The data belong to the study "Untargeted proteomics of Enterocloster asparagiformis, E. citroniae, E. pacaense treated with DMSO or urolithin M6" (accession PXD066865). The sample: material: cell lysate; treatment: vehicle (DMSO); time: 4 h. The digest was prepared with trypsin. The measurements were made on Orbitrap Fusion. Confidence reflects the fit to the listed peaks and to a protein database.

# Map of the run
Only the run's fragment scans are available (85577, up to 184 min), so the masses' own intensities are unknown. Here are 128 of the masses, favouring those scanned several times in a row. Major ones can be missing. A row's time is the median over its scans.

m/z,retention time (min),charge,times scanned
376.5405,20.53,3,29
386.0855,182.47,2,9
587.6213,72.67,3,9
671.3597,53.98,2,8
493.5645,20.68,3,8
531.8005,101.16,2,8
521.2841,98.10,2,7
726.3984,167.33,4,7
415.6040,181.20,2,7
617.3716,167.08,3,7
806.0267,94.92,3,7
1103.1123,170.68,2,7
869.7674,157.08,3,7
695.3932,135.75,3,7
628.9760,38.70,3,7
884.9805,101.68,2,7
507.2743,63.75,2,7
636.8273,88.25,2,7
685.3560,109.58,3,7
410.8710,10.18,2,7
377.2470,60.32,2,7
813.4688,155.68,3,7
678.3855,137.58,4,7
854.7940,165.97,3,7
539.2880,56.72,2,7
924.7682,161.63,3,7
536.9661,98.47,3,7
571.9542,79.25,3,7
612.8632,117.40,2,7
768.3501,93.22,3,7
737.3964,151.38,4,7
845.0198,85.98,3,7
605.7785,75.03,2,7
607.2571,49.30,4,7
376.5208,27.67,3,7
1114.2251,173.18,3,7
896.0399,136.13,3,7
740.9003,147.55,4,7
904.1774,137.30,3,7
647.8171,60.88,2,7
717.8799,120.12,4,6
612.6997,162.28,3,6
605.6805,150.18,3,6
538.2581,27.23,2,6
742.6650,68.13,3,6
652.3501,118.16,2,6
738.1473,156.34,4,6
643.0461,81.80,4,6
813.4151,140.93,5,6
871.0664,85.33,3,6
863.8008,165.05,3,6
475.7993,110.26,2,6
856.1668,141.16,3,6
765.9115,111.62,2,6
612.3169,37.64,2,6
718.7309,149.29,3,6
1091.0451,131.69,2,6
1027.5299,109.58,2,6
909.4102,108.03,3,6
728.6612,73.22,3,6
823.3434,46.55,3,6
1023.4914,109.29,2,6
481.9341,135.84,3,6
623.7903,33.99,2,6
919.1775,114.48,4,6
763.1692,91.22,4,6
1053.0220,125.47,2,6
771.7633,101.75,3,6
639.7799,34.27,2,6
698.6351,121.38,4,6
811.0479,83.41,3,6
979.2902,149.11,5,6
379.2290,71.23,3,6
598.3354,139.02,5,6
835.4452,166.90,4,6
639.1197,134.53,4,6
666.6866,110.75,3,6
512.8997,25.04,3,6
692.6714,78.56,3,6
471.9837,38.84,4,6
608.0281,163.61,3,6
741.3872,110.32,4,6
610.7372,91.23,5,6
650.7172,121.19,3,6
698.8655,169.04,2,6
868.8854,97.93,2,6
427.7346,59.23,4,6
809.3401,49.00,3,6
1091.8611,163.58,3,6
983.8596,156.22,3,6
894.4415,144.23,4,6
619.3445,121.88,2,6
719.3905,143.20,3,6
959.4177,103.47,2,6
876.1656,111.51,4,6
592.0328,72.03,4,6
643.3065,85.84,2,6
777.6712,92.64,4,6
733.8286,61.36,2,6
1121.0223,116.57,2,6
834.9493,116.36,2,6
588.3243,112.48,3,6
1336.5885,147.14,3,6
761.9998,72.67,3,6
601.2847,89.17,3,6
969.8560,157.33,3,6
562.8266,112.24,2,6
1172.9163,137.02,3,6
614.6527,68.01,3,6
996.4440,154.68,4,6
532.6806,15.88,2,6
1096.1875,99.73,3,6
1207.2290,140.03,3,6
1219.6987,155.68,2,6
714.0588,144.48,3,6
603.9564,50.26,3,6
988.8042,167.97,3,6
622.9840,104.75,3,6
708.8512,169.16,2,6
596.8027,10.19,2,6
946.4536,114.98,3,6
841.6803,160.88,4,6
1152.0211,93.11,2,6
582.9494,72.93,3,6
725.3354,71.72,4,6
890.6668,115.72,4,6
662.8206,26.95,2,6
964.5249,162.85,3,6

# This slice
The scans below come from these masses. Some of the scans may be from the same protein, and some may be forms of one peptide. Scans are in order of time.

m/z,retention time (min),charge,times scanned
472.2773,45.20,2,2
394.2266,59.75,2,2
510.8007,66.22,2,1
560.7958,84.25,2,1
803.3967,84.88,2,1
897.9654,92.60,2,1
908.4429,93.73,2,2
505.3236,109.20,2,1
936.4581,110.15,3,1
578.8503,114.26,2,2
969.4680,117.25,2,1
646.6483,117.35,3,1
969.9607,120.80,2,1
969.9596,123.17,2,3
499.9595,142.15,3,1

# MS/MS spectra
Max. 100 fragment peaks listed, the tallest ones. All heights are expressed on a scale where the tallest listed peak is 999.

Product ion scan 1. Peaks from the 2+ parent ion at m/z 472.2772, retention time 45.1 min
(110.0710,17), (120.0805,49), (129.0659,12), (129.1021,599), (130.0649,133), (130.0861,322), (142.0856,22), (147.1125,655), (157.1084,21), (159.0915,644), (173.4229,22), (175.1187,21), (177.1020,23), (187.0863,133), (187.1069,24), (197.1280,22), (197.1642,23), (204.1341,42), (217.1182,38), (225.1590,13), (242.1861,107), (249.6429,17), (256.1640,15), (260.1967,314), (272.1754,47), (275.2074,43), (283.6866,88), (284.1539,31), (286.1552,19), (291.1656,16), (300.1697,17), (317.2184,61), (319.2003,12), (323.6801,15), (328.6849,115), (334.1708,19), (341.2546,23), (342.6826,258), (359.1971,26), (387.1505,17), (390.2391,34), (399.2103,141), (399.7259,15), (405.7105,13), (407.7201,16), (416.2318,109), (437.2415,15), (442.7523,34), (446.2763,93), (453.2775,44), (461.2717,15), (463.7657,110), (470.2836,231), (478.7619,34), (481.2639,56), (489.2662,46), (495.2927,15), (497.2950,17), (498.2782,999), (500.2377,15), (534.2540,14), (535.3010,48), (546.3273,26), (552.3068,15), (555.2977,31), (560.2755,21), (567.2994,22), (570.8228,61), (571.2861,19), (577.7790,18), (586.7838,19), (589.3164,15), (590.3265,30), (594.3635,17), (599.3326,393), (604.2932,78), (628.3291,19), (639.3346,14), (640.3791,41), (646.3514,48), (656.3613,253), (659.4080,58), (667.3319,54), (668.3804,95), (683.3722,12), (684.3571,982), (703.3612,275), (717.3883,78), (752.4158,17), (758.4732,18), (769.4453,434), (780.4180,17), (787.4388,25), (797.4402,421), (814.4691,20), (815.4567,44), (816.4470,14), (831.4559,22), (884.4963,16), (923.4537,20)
Annotation: 147.1125 [y1 +K], 260.1967 [y2 +I], 446.2763 [y3 +W], 787.4388 [y7], 399.2103 [b4], 498.2782 [b5 +V], 249.6429 [b5^2+], 684.3571 [b6 +W], 342.6826 [b6^2+], 797.4402 [b7 +I], 129.1021 [y1-18], 130.0861 [y1-17], 242.1861 [y2-18], 667.3319 [b6-17], 334.1708 [b6-17^2+], 780.4180 [b7-17], 470.2836 [a5], 656.3613 [a6], 769.4453 [a7], 463.7657 [precursor-17^2+], 272.1754 [internal-WI-28], 286.1552 [internal-VW], 300.1697 [internal-WI], 159.0915 [W immonium]
Assignment: RGGQVWIK
Confidence in the match: 98%
From: Large ribosomal subunit protein uL16 (rplP, C0CVH9, [Clostridium] asparagiforme)

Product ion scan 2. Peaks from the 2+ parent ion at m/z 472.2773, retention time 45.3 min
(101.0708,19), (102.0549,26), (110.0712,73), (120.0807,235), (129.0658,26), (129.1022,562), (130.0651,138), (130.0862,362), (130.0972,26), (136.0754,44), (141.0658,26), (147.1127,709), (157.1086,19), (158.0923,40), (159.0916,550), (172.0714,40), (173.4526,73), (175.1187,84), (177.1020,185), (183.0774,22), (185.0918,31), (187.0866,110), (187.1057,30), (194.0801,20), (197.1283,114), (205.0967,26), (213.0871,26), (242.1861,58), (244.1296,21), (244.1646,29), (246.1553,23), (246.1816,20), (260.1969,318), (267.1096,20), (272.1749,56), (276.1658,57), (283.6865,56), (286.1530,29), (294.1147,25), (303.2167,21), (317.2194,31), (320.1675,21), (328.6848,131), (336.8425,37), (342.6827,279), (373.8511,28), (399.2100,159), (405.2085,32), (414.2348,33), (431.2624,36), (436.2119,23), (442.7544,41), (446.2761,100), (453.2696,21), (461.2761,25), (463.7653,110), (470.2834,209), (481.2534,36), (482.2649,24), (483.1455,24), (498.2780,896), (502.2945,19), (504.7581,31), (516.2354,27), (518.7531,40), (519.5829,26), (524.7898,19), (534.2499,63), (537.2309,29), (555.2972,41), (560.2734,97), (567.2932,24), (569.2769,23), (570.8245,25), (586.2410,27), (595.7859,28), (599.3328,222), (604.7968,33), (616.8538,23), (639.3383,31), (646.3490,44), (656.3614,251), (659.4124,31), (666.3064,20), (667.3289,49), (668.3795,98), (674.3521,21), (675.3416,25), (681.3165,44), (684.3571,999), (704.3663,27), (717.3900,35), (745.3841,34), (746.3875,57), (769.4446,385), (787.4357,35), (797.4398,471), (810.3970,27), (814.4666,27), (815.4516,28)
The same precursor as scan 1 and at about the same time. Recurring here: that scan's b4, b5, b6, b6^2+, b7, y1, y2 and y3.
Annotation: 147.1127 [y1 +K], 260.1969 [y2 +I], 446.2761 [y3 +W], 399.2100 [b4], 498.2780 [b5 +V], 684.3571 [b6 +W], 342.6827 [b6^2+], 797.4398 [b7 +I], 129.1022 [y1-18], 130.0862 [y1-17], 242.1861 [y2-18], 481.2534 [b5-17], 667.3289 [b6-17], 470.2834 [a5], 656.3614 [a6], 769.4446 [a7], 463.7653 [precursor-17^2+], 286.1530 [internal-VW], 101.0708 [Q immonium], 159.0916 [W immonium]
Assignment: RGGQVWIK
Confidence in the match: 95%
From: Large ribosomal subunit protein uL16 (rplP, C0CVH9, [Clostridium] asparagiforme)

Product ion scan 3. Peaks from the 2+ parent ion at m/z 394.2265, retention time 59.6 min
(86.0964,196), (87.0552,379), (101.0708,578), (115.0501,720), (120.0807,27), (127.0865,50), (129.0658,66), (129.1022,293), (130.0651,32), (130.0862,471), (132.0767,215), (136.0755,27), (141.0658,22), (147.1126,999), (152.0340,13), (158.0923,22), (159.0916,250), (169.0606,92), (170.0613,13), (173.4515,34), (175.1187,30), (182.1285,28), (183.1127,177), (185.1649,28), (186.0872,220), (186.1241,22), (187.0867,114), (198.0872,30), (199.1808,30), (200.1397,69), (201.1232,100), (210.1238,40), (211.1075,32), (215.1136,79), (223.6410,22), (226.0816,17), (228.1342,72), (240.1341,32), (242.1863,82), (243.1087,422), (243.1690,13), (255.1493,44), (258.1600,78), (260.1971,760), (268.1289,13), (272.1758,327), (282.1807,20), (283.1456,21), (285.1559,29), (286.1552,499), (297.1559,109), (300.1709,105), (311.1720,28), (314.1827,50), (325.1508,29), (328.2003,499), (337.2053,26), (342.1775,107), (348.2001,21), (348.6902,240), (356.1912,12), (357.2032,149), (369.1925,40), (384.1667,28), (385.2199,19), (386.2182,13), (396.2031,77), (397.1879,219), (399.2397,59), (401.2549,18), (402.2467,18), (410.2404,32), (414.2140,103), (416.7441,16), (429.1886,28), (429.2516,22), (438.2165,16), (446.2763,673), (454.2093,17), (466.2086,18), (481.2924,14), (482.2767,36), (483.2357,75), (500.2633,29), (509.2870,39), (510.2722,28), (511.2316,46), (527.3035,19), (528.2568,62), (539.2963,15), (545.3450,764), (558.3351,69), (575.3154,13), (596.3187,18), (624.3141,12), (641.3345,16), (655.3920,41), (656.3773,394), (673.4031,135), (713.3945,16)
Compared with scan 1, this peptide measures about 156.10 Da lighter. The peaks in common include that scan's y1, y2 and y3. Shifted by that mass: scan 1's b4 to 243.1087 (b3 here), b5 to 342.1775 (b4 here), b6 to 528.2568 (b5 here), b7 to 641.3345 (b6 here).
Annotation: 147.1126 [y1 +K], 260.1971 [y2 +I], 446.2763 [y3 +W], 545.3450 [y4 +V], 673.4031 [y5 +Q], 337.2053 [y5^2+], 115.0501 [b2 +GG], 243.1087 [b3 +Q], 342.1775 [b4 +V], 528.2568 [b5 +W], 641.3345 [b6 +I], 129.1022 [y1-18], 130.0862 [y1-17], 242.1863 [y2-18], 243.1690 [y2-17], 429.2516 [y3-17], 656.3773 [y5-17], 713.3945 [y6-17], 357.2032 [y6-17^2+], 226.0816 [b3-17], 325.1508 [b4-17], 511.2316 [b5-17], 624.3141 [b6-17], 87.0552 [a2], 215.1136 [a3], 314.1827 [a4], 500.2633 [a5], 385.2199 [precursor-18^2+], 158.0923 [internal-GQ-28], 186.0872 [internal-GQ], 200.1397 [internal-QV-28], 228.1342 [internal-QV], 258.1600 [internal-VW-28], 272.1758 [internal-WI-28], 285.1559 [internal-GQV], 286.1552 [internal-VW], 300.1709 [internal-WI], 399.2397 [internal-VWI], 414.2140 [internal-QVW], 86.0964 [L/I immonium], 101.0708 [Q immonium], 159.0916 [W immonium]
Assignment: GGQVWIK
Confidence in the match: 99%
From: Large ribosomal subunit protein uL16 (rplP, C0CVH9, [Clostridium] asparagiforme)

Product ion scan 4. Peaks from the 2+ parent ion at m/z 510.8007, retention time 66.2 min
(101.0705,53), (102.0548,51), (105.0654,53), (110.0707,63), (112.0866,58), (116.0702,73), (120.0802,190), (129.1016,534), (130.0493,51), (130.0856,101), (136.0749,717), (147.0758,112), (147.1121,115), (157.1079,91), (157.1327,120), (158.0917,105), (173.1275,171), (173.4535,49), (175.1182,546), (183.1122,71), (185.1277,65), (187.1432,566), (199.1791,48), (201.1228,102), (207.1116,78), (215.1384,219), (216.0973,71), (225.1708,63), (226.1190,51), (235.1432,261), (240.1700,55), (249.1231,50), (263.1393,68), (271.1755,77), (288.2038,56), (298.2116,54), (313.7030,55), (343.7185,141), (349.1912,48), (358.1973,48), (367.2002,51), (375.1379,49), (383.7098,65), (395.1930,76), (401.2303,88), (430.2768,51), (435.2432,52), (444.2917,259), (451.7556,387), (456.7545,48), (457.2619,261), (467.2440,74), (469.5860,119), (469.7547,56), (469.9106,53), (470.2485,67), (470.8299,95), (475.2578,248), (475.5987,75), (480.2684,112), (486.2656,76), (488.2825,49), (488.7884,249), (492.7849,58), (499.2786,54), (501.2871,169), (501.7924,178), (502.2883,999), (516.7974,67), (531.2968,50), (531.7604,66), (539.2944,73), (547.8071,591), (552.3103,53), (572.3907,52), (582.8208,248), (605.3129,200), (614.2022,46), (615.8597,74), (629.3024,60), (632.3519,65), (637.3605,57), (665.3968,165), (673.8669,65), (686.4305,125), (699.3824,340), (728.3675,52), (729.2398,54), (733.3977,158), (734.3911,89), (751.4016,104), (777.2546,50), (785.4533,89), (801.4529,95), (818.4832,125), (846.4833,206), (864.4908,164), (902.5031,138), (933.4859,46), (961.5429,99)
Annotation: 175.1182 [y1 +R], 288.2038 [y2 +L], 637.3605 [y5 +FTT], 751.4016 [y6 +N], 864.4908 [y7 +L], 531.2968 [b4], 632.3519 [b5 +T], 733.3977 [b6 +T], 367.2002 [b6^2+], 846.4833 [b7 +L], 157.1079 [y1-18], 158.0917 [y1-17], 271.1755 [y2-17], 734.3911 [y6-17], 358.1973 [b6-18^2+], 818.4832 [a7], 501.7924 [precursor-18^2+], 502.2883 [precursor-17^2+], 112.0866 [R-17 immonium], 120.0802 [F immonium]
Assignment: RLNFTTLR
Confidence in the match: 99%
From: Amidophosphoribosyltransferase (WMQ36_29060, A0ABV1DFA2, Enterocloster hominis)

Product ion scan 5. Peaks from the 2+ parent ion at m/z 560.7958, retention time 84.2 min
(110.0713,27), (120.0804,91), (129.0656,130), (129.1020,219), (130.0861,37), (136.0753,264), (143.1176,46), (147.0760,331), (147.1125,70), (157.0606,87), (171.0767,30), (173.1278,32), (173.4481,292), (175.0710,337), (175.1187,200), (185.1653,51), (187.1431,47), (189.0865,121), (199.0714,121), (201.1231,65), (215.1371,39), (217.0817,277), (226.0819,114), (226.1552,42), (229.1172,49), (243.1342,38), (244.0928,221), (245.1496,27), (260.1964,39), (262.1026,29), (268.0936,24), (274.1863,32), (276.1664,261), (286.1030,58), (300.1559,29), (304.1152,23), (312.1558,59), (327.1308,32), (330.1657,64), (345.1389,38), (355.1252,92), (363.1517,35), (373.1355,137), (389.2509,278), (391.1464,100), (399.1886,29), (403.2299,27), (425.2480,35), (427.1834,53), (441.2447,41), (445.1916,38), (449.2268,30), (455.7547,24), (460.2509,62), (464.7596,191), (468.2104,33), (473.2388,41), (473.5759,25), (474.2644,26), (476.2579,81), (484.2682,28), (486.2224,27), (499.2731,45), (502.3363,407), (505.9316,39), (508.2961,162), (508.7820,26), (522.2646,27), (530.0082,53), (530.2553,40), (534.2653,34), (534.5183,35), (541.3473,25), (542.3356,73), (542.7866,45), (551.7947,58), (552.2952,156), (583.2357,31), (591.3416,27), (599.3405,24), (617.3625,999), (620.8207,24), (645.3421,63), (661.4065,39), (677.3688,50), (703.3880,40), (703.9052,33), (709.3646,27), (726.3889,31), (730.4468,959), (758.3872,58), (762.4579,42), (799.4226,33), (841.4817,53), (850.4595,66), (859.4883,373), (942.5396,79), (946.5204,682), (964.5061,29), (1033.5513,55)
Annotation: 175.1187 [y1 +R], 276.1664 [y2 +T], 389.2509 [y3 +I], 502.3363 [y4 +L], 617.3625 [y5 +D], 730.4468 [y6 +L], 859.4883 [y7 +E], 946.5204 [y8 +S], 1033.5513 [y9 +S], 175.0710 [b2 +SS], 262.1026 [b3 +S], 391.1464 [b4 +E], 841.4817 [y7-18], 464.7596 [y8-18^2+], 157.0606 [b2-18], 244.0928 [b3-18], 373.1355 [b4-18], 486.2224 [b5-18], 147.0760 [a2], 363.1517 [a4], 551.7947 [precursor-18^2+], 187.1431 [internal-IT-28], 189.0865 [internal-SE-28], 199.0714 [internal-SE-18], 201.1231 [internal-LD-28], 215.1371 [internal-IT], 217.0817 [internal-SE], 229.1172 [internal-LD], 243.1342 [internal-EL], 286.1030 [internal-SSE-18], 304.1152 [internal-SSE], 312.1558 [internal-SEL-18], 330.1657 [internal-SEL], 445.1916 [internal-SELD]
Assignment: SSSELDLITR
Confidence in the match: 99%
From: Amidophosphoribosyltransferase (WMQ36_29060, A0ABV1DFA2, Enterocloster hominis)

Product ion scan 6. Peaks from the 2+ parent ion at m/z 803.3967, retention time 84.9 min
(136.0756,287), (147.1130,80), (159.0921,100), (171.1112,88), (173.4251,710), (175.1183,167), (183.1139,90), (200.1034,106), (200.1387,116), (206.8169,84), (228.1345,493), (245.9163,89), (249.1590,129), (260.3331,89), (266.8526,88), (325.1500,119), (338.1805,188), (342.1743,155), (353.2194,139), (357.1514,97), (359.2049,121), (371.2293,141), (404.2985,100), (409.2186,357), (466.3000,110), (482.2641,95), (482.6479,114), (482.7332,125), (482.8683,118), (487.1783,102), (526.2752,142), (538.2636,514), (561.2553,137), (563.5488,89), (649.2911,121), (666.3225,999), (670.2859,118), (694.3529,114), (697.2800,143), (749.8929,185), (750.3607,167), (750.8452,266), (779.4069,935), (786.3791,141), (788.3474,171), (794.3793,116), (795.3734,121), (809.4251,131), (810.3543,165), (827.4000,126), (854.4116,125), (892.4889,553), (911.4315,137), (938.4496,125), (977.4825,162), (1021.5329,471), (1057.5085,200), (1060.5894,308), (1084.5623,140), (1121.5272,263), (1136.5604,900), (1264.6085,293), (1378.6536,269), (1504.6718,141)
Annotation: 175.1183 [y1 +R], 338.1805 [y2 +Y], 409.2186 [y3 +A], 538.2636 [y4 +E], 666.3225 [y5 +Q], 779.4069 [y6 +I], 892.4889 [y7 +L], 1021.5329 [y8 +E], 1136.5604 [y9 +D], 1264.6085 [y10 +Q], 1378.6536 [y11 +N], 228.1345 [b2 +IN], 342.1743 [b3 +N], 827.4000 [b7], 649.2911 [y5-17], 325.1500 [b3-17], 697.2800 [b6-17], 810.3543 [b7-17], 200.1387 [a2], 794.3793 [precursor-18^2+], 357.1514 [internal-NNQ], 487.1783 [internal-NQDE], 136.0756 [Y immonium]
Assignment: INNQDELIQEAYR
Confidence in the match: 99%
From: Amidophosphoribosyltransferase (WMQ36_29060, A0ABV1DFA2, Enterocloster hominis)

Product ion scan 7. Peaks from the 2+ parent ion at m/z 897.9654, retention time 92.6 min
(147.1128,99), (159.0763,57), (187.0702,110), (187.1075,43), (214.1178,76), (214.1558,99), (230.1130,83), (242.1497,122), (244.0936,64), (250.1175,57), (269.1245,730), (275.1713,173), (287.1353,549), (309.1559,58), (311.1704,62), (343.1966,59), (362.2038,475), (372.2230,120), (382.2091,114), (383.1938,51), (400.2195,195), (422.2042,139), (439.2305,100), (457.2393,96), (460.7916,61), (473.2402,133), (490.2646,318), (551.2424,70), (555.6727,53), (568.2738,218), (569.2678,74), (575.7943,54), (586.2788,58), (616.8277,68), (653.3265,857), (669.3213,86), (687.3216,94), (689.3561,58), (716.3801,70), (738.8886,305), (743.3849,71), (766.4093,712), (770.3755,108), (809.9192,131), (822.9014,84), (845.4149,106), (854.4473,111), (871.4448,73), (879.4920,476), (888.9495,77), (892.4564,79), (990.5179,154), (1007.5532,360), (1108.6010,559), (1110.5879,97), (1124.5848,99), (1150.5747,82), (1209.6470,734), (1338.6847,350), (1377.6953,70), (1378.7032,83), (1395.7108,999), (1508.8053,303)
Annotation: 147.1128 [y1 +K], 275.1713 [y3 +GA], 362.2038 [y4 +S], 490.2646 [y5 +Q], 653.3265 [y6 +Y], 766.4093 [y7 +L], 879.4920 [y8 +L], 1007.5532 [y9 +Q], 1108.6010 [y10 +T], 1209.6470 [y11 +T], 1338.6847 [y12 +E], 1395.7108 [y13 +G], 1508.8053 [y14 +L], 159.0763 [b2 +GT], 287.1353 [b3 +Q], 400.2195 [b4 +L], 457.2393 [b5 +G], 586.2788 [b6 +E], 473.2402 [y5-17], 990.5179 [y9-17], 1377.6953 [y13-18], 689.3561 [y13-18^2+], 809.9192 [y15-18^2+], 269.1245 [b3-18], 382.2091 [b4-18], 383.1938 [b4-17], 439.2305 [b5-18], 568.2738 [b6-18], 669.3213 [b7-18], 1124.5848 [b11-18], 372.2230 [a4], 187.0702 [internal-GE], 214.1558 [internal-QL-28], 230.1130 [internal-TQ], 242.1497 [internal-QL], 343.1966 [internal-TQL], 1378.7032 [y13-18 isotope]
Assignment: GTQLGETTQLLYQSGAK
Confidence in the match: 99%
From: a variant or close relative of Amidophosphoribosyltransferase (WMQ36_29060, A0ABV1DFA2, Enterocloster hominis)

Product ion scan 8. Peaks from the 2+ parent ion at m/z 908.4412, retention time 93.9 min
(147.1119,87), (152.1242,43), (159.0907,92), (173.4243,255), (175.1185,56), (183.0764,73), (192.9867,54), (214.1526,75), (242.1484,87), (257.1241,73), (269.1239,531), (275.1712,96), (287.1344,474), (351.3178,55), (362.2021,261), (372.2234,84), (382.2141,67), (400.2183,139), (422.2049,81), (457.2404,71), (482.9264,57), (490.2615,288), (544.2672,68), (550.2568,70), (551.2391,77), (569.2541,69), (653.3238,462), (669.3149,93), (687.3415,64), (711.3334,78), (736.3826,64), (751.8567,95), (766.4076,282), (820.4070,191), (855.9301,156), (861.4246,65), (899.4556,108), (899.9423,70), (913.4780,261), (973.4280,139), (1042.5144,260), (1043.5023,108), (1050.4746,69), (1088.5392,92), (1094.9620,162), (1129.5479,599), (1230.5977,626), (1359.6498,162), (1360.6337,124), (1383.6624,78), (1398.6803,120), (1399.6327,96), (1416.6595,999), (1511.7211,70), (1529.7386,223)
Annotation: 147.1119 [y1 +K], 275.1712 [y3 +GA], 362.2021 [y4 +S], 490.2615 [y5 +Q], 653.3238 [y6 +Y], 766.4076 [y7 +L], 913.4780 [y8 +F], 1042.5144 [y9 +E], 1129.5479 [y10 +S], 1230.5977 [y11 +T], 1359.6498 [y12 +E], 1416.6595 [y13 +G], 1529.7386 [y14 +L], 287.1344 [b3 +GTQ], 400.2183 [b4 +L], 457.2404 [b5 +G], 1050.4746 [b10], 1399.6327 [y13-17], 1511.7211 [y14-18], 820.4070 [y15-18^2+], 269.1239 [b3-18], 569.2541 [b6-17], 669.3149 [b7-18], 372.2234 [a4], 214.1526 [internal-QL-28], 242.1484 [internal-QL]
Assignment: GTQLGETSEFLYQSGAK
Confidence in the match: 99%
From: Amidophosphoribosyltransferase (WMQ36_29060, A0ABV1DFA2, Enterocloster hominis)

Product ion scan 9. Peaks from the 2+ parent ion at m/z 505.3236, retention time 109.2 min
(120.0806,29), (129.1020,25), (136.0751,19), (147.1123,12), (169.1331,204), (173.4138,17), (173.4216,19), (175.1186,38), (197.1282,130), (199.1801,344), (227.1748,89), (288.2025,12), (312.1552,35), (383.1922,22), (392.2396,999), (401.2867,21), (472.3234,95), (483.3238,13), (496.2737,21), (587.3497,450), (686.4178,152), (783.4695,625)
Annotation: 175.1186 [y1 +R], 288.2025 [y2 +I], 401.2867 [y3 +L], 472.3234 [y4 +A], 587.3497 [y5 +D], 686.4178 [y6 +V], 783.4695 [y7 +P], 392.2396 [y7^2+], 227.1748 [b2 +LI], 199.1801 [a2], 169.1331 [internal-PV-28], 197.1282 [internal-PV], 312.1552 [internal-PVD], 383.1922 [internal-PVDA], 496.2737 [internal-PVDAL]
Assignment: LIPVDALIR
Confidence in the match: 99%
From: Amidophosphoribosyltransferase (WMQ36_29060, A0ABV1DFA2, Enterocloster hominis)

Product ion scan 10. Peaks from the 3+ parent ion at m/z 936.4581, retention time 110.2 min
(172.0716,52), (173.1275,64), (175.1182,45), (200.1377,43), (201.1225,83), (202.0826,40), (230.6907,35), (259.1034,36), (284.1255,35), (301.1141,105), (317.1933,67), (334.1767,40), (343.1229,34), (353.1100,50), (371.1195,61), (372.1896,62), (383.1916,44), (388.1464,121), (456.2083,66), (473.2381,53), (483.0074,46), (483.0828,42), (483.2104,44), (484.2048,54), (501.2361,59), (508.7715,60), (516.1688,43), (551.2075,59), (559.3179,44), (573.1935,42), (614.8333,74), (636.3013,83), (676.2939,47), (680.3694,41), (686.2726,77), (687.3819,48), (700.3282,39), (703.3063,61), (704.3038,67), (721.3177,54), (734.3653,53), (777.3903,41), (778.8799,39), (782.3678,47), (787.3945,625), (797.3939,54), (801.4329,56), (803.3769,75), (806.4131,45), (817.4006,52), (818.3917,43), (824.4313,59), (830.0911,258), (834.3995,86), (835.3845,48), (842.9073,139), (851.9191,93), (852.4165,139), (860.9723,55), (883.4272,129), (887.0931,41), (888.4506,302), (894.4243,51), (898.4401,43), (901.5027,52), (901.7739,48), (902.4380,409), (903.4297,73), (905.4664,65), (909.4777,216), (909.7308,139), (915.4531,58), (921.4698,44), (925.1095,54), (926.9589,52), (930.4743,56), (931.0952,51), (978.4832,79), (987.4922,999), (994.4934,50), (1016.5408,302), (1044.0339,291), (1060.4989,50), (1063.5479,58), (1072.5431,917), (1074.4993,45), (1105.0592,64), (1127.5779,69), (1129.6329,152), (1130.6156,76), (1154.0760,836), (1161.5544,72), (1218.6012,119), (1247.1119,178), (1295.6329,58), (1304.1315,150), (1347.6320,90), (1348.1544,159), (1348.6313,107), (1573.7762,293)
Annotation: 175.1182 [y1 +R], 317.1933 [y3 +AA], 559.3179 [y5 +IE], 687.3819 [y6 +Q], 801.4329 [y7 +N], 888.4506 [y8 +S], 1016.5408 [y9 +K], 508.7715 [y9^2+], 1129.6329 [y10 +I], 1573.7762 [y13 +PC[+58.0055]W], 787.3945 [y13^2+], 851.9191 [y14^2+ +E], 902.4380 [y15^2+ +T], 987.4922 [y17^2+ +VA], 1044.0339 [y18^2+ +L], 1072.5431 [y19^2+ +G], 1154.0760 [y20^2+ +Y], 1218.6012 [y21^2+ +E], 1247.1119 [y22^2+ +G], 1304.1315 [y23^2+ +N], 1347.6320 [y24^2+ +S], 201.1225 [b2 +IS], 372.1896 [b4 +NG], 501.2361 [b5 +E], 721.3177 [b7 +YG], 834.3995 [b8 +L], 778.8799 [y13-17^2+], 842.9073 [y14-18^2+], 978.4832 [y17-18^2+], 1063.5479 [y19-18^2+], 1295.6329 [y23-17^2+], 483.2104 [b5-18], 484.2048 [b5-17], 703.3063 [b7-18], 915.4531 [b9-18], 173.1275 [a2], 473.2381 [a5], 930.4743 [precursor-18^3+], 172.0716 [internal-NG], 202.0826 [internal-SN], 259.1034 [internal-SNG], 301.1141 [internal-NGE], 334.1767 [internal-YGL], 388.1464 [internal-SNGE], 852.4165 [y14^2+ isotope]
Assignment: ISNGEYGLVATEPC[+58.0055]WIKSNQIEAAR
Confidence in the match: 90%
From: Large ribosomal subunit protein uL16 (rplP, C0CVH9, [Clostridium] asparagiforme)

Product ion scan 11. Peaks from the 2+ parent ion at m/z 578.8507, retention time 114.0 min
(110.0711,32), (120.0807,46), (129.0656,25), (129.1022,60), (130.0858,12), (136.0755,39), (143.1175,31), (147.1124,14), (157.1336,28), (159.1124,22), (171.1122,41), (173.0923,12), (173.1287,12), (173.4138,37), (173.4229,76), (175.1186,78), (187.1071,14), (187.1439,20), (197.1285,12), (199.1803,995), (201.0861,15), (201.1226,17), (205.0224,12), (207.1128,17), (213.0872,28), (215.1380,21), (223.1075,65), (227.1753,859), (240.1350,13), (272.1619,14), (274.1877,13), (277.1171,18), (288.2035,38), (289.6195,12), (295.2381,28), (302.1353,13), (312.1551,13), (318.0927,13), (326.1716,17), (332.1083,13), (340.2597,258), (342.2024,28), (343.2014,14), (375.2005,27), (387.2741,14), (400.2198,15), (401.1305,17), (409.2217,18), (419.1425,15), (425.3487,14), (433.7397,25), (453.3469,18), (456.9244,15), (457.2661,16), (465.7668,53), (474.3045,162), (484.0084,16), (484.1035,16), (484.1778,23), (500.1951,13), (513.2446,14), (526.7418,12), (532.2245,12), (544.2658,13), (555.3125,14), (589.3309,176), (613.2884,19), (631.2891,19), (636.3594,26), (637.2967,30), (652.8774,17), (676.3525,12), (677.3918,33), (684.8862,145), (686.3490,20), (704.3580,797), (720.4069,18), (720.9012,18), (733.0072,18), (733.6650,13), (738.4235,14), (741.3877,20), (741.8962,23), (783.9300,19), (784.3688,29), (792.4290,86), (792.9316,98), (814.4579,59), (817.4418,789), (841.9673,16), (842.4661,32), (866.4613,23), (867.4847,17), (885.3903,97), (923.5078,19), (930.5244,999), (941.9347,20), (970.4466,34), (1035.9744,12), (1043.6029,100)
Annotation: 175.1186 [y1 +R], 274.1877 [y2 +V], 387.2741 [y3 +I], 474.3045 [y4 +S], 589.3309 [y5 +D], 704.3580 [y6 +D], 817.4418 [y7 +I], 409.2217 [y7^2+], 930.5244 [y8 +L], 465.7668 [y8^2+], 1043.6029 [y9 +L], 227.1753 [b2 +LL], 340.2597 [b3 +L], 453.3469 [b4 +I], 686.3490 [y6-18], 400.2198 [y7-18^2+], 199.1803 [a2], 425.3487 [a4], 173.1287 [internal-SI-28], 201.1226 [internal-SI], 318.0927 [internal-DDS], 342.2024 [internal-LID]
Assignment: LLLIDDSIVR
Confidence in the match: 99%
From: Amidophosphoribosyltransferase (WMQ36_29060, A0ABV1DFA2, Enterocloster hominis)

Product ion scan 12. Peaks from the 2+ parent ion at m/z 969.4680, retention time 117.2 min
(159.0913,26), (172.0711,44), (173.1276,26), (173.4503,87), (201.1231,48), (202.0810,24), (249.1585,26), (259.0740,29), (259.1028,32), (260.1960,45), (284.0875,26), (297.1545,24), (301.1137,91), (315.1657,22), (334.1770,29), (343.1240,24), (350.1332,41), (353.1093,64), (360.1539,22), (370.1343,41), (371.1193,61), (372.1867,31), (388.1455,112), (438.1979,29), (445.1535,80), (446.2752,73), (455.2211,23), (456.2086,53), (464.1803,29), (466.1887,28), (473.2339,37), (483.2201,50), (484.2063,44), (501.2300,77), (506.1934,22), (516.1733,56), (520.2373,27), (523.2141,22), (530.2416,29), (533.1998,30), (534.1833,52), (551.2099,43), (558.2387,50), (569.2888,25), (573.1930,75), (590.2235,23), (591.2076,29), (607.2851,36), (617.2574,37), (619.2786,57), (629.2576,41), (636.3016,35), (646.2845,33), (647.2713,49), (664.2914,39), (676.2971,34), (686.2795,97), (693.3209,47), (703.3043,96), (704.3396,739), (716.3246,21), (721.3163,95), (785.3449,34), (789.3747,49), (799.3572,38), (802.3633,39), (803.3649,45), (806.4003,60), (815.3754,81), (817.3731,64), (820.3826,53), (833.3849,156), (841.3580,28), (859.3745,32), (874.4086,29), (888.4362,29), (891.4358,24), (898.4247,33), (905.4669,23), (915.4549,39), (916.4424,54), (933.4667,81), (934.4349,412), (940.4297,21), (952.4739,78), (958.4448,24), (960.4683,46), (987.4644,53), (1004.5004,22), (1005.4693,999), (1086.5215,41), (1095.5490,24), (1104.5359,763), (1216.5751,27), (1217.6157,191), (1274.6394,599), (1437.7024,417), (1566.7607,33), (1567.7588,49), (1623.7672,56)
Compared with scan 10, the neutral mass is about 869.43 Da lighter. Shared peaks include that scan's b2, b4, b5 and b7. Moved by the same mass: scan 10's y10 to 260.1960 (y2 here), y13 to 704.3396 (y5 here).
Annotation: 260.1960 [y2 +IK], 446.2752 [y3 +W], 607.2851 [y4 +C[+58.0055]], 704.3396 [y5 +P], 833.3849 [y6 +E], 934.4349 [y7 +T], 1005.4693 [y8 +A], 1104.5359 [y9 +V], 1217.6157 [y10 +L], 1274.6394 [y11 +G], 1437.7024 [y12 +Y], 1623.7672 [y14 +GE], 201.1231 [b2 +IS], 315.1657 [b3 +N], 372.1867 [b4 +G], 501.2300 [b5 +E], 664.2914 [b6 +Y], 721.3163 [b7 +G], 933.4667 [b9 +LV], 1004.5004 [b10 +A], 815.3754 [y6-18], 1086.5215 [y9-18], 297.1545 [b3-18], 483.2201 [b5-18], 484.2063 [b5-17], 646.2845 [b6-18], 647.2713 [b6-17], 703.3043 [b7-18], 817.3731 [b8-17], 915.4549 [b9-18], 916.4424 [b9-17], 1216.5751 [b12-18], 173.1276 [a2], 473.2339 [a5], 636.3016 [a6], 693.3209 [a7], 905.4669 [a9], 960.4683 [precursor-18^2+], 172.0711 [internal-NG], 202.0810 [internal-SN], 259.0740 [internal-PC[+58.0055]], 259.1028 [internal-SNG], 301.1137 [internal-NGE], 334.1770 [internal-YGL], 350.1332 [internal-GEY], 388.1455 [internal-SNGE], 445.1535 [internal-PC[+58.0055]W], 558.2387 [internal-PC[+58.0055]WI], 159.0913 [W immonium]
Assignment: ISNGEYGLVATEPC[+58.0055]WIK
Confidence in the match: 90%
From: Large ribosomal subunit protein uL16 (rplP, C0CVH9, [Clostridium] asparagiforme)

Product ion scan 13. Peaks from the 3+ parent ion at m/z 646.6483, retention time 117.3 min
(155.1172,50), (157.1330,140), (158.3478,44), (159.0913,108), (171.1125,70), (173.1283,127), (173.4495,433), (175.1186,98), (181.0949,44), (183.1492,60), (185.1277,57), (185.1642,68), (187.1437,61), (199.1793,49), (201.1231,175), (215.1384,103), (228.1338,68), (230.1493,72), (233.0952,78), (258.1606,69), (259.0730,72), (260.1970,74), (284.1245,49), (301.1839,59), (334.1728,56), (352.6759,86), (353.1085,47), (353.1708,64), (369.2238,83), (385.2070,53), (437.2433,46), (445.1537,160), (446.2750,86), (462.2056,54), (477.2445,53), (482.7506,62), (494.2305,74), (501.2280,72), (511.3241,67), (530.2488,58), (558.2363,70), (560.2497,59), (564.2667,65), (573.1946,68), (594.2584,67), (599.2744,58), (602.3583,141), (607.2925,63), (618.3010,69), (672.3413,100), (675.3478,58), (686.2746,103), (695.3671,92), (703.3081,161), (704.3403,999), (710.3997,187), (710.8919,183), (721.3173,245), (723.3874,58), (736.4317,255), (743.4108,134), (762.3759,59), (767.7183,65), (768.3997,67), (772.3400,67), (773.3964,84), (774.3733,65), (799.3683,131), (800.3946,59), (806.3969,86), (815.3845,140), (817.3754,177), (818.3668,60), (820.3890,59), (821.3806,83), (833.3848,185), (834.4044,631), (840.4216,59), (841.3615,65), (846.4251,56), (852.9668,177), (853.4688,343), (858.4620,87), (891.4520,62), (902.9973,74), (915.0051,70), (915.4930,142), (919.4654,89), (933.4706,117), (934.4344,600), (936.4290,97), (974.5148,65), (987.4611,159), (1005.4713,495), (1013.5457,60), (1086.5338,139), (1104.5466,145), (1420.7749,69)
The same neutral mass as scan 12, in a different charge state and at about the same time. Shared peaks include scan 12's y2, y3, y4, y5, y6, y7, y8 and y9.
Annotation: 260.1970 [y2 +IK], 446.2750 [y3 +W], 607.2925 [y4 +C[+58.0055]], 704.3403 [y5 +P], 352.6759 [y5^2+], 833.3848 [y6 +E], 934.4344 [y7 +T], 1005.4713 [y8 +A], 1104.5466 [y9 +V], 201.1231 [b2 +IS], 501.2280 [b5 +NGE], 721.3173 [b7 +YG], 834.4044 [b8 +L], 933.4706 [b9 +V], 815.3845 [y6-18], 494.2305 [y8-18^2+], 1086.5338 [y9-18], 703.3081 [b7-18], 817.3754 [b8-17], 173.1283 [a2], 171.1125 [internal-GL], 259.0730 [internal-PC[+58.0055]], 445.1537 [internal-PC[+58.0055]W], 558.2363 [internal-PC[+58.0055]WI], 159.0913 [W immonium]
Assignment: ISNGEYGLVATEPC[+58.0055]WIK
Confidence in the match: 90%
From: Large ribosomal subunit protein uL16 (rplP, C0CVH9, [Clostridium] asparagiforme)

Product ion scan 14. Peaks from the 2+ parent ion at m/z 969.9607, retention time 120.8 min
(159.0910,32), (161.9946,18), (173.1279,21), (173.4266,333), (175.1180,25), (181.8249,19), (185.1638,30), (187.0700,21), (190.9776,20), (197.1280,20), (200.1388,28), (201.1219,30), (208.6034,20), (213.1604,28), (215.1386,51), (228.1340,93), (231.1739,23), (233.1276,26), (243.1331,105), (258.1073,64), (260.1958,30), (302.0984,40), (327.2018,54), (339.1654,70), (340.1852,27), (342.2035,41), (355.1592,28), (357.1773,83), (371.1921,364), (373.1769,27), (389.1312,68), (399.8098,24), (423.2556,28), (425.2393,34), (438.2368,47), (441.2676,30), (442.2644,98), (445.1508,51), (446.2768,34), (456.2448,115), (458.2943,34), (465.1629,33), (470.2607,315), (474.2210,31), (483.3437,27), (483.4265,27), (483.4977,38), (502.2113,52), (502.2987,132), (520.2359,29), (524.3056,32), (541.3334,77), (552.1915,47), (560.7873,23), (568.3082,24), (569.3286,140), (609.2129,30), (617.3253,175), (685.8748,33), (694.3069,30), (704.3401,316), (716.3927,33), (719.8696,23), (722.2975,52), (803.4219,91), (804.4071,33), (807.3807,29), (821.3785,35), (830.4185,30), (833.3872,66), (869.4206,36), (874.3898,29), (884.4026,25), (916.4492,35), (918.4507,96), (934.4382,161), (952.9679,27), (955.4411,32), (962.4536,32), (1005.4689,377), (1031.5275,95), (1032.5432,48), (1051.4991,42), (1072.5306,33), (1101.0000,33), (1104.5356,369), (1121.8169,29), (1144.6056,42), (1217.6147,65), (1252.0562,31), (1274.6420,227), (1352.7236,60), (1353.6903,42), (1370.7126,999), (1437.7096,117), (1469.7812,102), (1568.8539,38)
Relative to scan 13, the neutral mass is about 0.98 Da heavier. Shared peaks include that scan's b2, y2, y3, y5, y6 and y9. Moved by the same mass: that scan's b5 to 502.2113, b7 to 722.2975, b9 to 934.4382.
Annotation: 260.1958 [y2 +IK], 446.2768 [y3 +W], 704.3401 [y5 +PC[+58.0055]], 833.3872 [y6 +E], 1104.5356 [y9 +VAT], 1217.6147 [y10 +L], 1274.6420 [y11 +G], 1437.7096 [y12 +Y], 201.1219 [b2 +IS], 373.1769 [b4 +N[+0.9840]G], 502.2113 [b5 +E], 722.2975 [b7 +YG], 934.4382 [b9 +LV], 1005.4689 [b10 +A], 355.1592 [b4-18], 916.4492 [b9-18], 173.1279 [a2], 474.2210 [a5], 302.0984 [internal-N[+0.9840]GE], 389.1312 [internal-SN[+0.9840]GE], 445.1508 [internal-PC[+58.0055]W], 465.1629 [internal-N[+0.9840]GEY], 159.0910 [W immonium]
Assignment: ISN[+0.9840]GEYGLVATEPC[+58.0055]WIK
Confidence in the match: 90%
From: Large ribosomal subunit protein uL16 (rplP, C0CVH9, [Clostridium] asparagiforme)

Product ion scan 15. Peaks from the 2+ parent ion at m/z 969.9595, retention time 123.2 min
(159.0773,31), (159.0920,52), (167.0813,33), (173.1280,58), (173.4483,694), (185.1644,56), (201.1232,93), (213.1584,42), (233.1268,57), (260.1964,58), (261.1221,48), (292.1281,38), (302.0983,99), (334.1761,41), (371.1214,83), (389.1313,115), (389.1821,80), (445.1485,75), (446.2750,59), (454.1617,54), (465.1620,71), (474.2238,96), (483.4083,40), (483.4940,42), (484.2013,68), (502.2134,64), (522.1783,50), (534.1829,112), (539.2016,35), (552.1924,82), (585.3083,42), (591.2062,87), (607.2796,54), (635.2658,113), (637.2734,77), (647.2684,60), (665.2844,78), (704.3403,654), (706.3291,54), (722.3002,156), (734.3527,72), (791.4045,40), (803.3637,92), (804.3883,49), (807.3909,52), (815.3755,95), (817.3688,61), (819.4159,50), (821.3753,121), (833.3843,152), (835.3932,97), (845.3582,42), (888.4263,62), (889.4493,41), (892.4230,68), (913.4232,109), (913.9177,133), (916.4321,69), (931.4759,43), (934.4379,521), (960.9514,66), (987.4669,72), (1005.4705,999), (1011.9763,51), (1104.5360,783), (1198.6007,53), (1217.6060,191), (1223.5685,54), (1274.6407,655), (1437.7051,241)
Same precursor as scan 14, but 2 min later. Shared peaks include scan 14's y2, y3, y5, y6, y9, y10, y11 and y12.
Annotation: 260.1964 [y2 +IK], 446.2750 [y3 +W], 607.2796 [y4 +C[+58.0055]], 704.3403 [y5 +P], 833.3843 [y6 +E], 1104.5360 [y9 +VAT], 1217.6060 [y10 +L], 1274.6407 [y11 +G], 1437.7051 [y12 +Y], 913.4232 [y16^2+], 201.1232 [b2 +IS], 502.2134 [b5 +N[+0.9840]GE], 665.2844 [b6 +Y], 722.3002 [b7 +G], 835.3932 [b8 +L], 934.4379 [b9 +V], 1005.4705 [b10 +A], 815.3755 [y6-18], 484.2013 [b5-18], 647.2684 [b6-18], 817.3688 [b8-18], 916.4321 [b9-18], 987.4669 [b10-18], 173.1280 [a2], 807.3909 [a8], 960.9514 [precursor-18^2+], 185.1644 [internal-LV-28], 213.1584 [internal-LV], 302.0983 [internal-N[+0.9840]GE], 334.1761 [internal-YGL], 389.1313 [internal-SN[+0.9840]GE], 465.1620 [internal-N[+0.9840]GEY], 159.0920 [W immonium], 913.9177 [y16^2+ isotope]
Assignment: ISN[+0.9840]GEYGLVATEPC[+58.0055]WIK
Confidence in the match: 90%
From: Large ribosomal subunit protein uL16 (rplP, C0CVH9, [Clostridium] asparagiforme)

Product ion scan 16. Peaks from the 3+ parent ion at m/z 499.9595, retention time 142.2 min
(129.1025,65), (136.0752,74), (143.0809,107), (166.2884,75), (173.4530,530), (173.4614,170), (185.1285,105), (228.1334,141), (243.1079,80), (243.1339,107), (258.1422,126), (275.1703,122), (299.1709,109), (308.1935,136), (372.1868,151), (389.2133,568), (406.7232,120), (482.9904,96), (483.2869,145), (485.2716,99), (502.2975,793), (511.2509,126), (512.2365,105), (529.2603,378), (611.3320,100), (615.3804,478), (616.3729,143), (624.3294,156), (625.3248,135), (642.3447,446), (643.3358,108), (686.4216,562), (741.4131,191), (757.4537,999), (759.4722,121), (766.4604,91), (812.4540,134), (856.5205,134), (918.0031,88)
Annotation: 275.1703 [y2 +QK], 389.2133 [y3 +N], 502.2975 [y4 +I], 615.3804 [y5 +L], 308.1935 [y5^2+], 686.4216 [y6 +A], 757.4537 [y7 +A], 856.5205 [y8 +V], 228.1334 [b2 +IN], 299.1709 [b3 +A], 529.2603 [b5 +TE], 642.3447 [b6 +L], 741.4131 [b7 +V], 812.4540 [b8 +A], 129.1025 [y1-18], 258.1422 [y2-17], 372.1868 [y3-17], 485.2716 [y4-17], 511.2509 [b5-18], 512.2365 [b5-17], 624.3294 [b6-18], 143.0809 [internal-AA], 185.1285 [internal-AL], 243.1079 [internal-NQ], 243.1339 [internal-EL]
Assignment: INATELVAALINQK
Confidence in the match: 50%
Other contenders: INATELVAAIINQK [50%]
The sequence fits with Ile and with Leu.
From: a variant or close relative of Amidophosphoribosyltransferase (WMQ36_29060, A0ABV1DFA2, Enterocloster hominis)

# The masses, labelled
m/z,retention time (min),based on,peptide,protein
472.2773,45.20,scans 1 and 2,RGGQVWIK,rplP
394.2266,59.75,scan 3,GGQVWIK,rplP
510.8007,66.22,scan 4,RLNFTTLR,Amidophosphoribosyltransferase (A0ABV1DFA2)
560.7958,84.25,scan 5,SSSELDLITR,Amidophosphoribosyltransferase (A0ABV1DFA2)
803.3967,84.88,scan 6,INNQDELIQEAYR,Amidophosphoribosyltransferase (A0ABV1DFA2)
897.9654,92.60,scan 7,GTQLGETTQLLYQSGAK,a variant or close relative of Amidophosphoribosyltransferase (A0ABV1DFA2)
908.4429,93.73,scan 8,GTQLGETSEFLYQSGAK,Amidophosphoribosyltransferase (A0ABV1DFA2)
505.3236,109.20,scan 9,LIPVDALIR,Amidophosphoribosyltransferase (A0ABV1DFA2)
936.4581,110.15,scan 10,ISNGEYGLVATEPC[+58.0055]WIKSNQIEAAR,rplP
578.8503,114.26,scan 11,LLLIDDSIVR,Amidophosphoribosyltransferase (A0ABV1DFA2)
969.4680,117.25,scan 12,ISNGEYGLVATEPC[+58.0055]WIK,rplP
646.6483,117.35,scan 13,ISNGEYGLVATEPC[+58.0055]WIK,rplP
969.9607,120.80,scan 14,ISN[+0.9840]GEYGLVATEPC[+58.0055]WIK,rplP
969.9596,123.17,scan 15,ISN[+0.9840]GEYGLVATEPC[+58.0055]WIK,rplP
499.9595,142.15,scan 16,INATELVAALINQK (I or L uncertain),a variant or close relative of Amidophosphoribosyltransferase (A0ABV1DFA2)

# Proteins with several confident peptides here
- Scans 1, 2, 3, 10, 12, 13, 14 and 15: 4 peptides of Large ribosomal subunit protein uL16 (rplP, C0CVH9, [Clostridium] asparagiforme). These scans cover residues 27-51 and 60-67 of its 145 residues.
- Scans 4, 5, 6, 7, 8, 9, 11 and 16: 8 peptides of Amidophosphoribosyltransferase (WMQ36_29060, A0ABV1DFA2, Enterocloster hominis) or of its close relatives.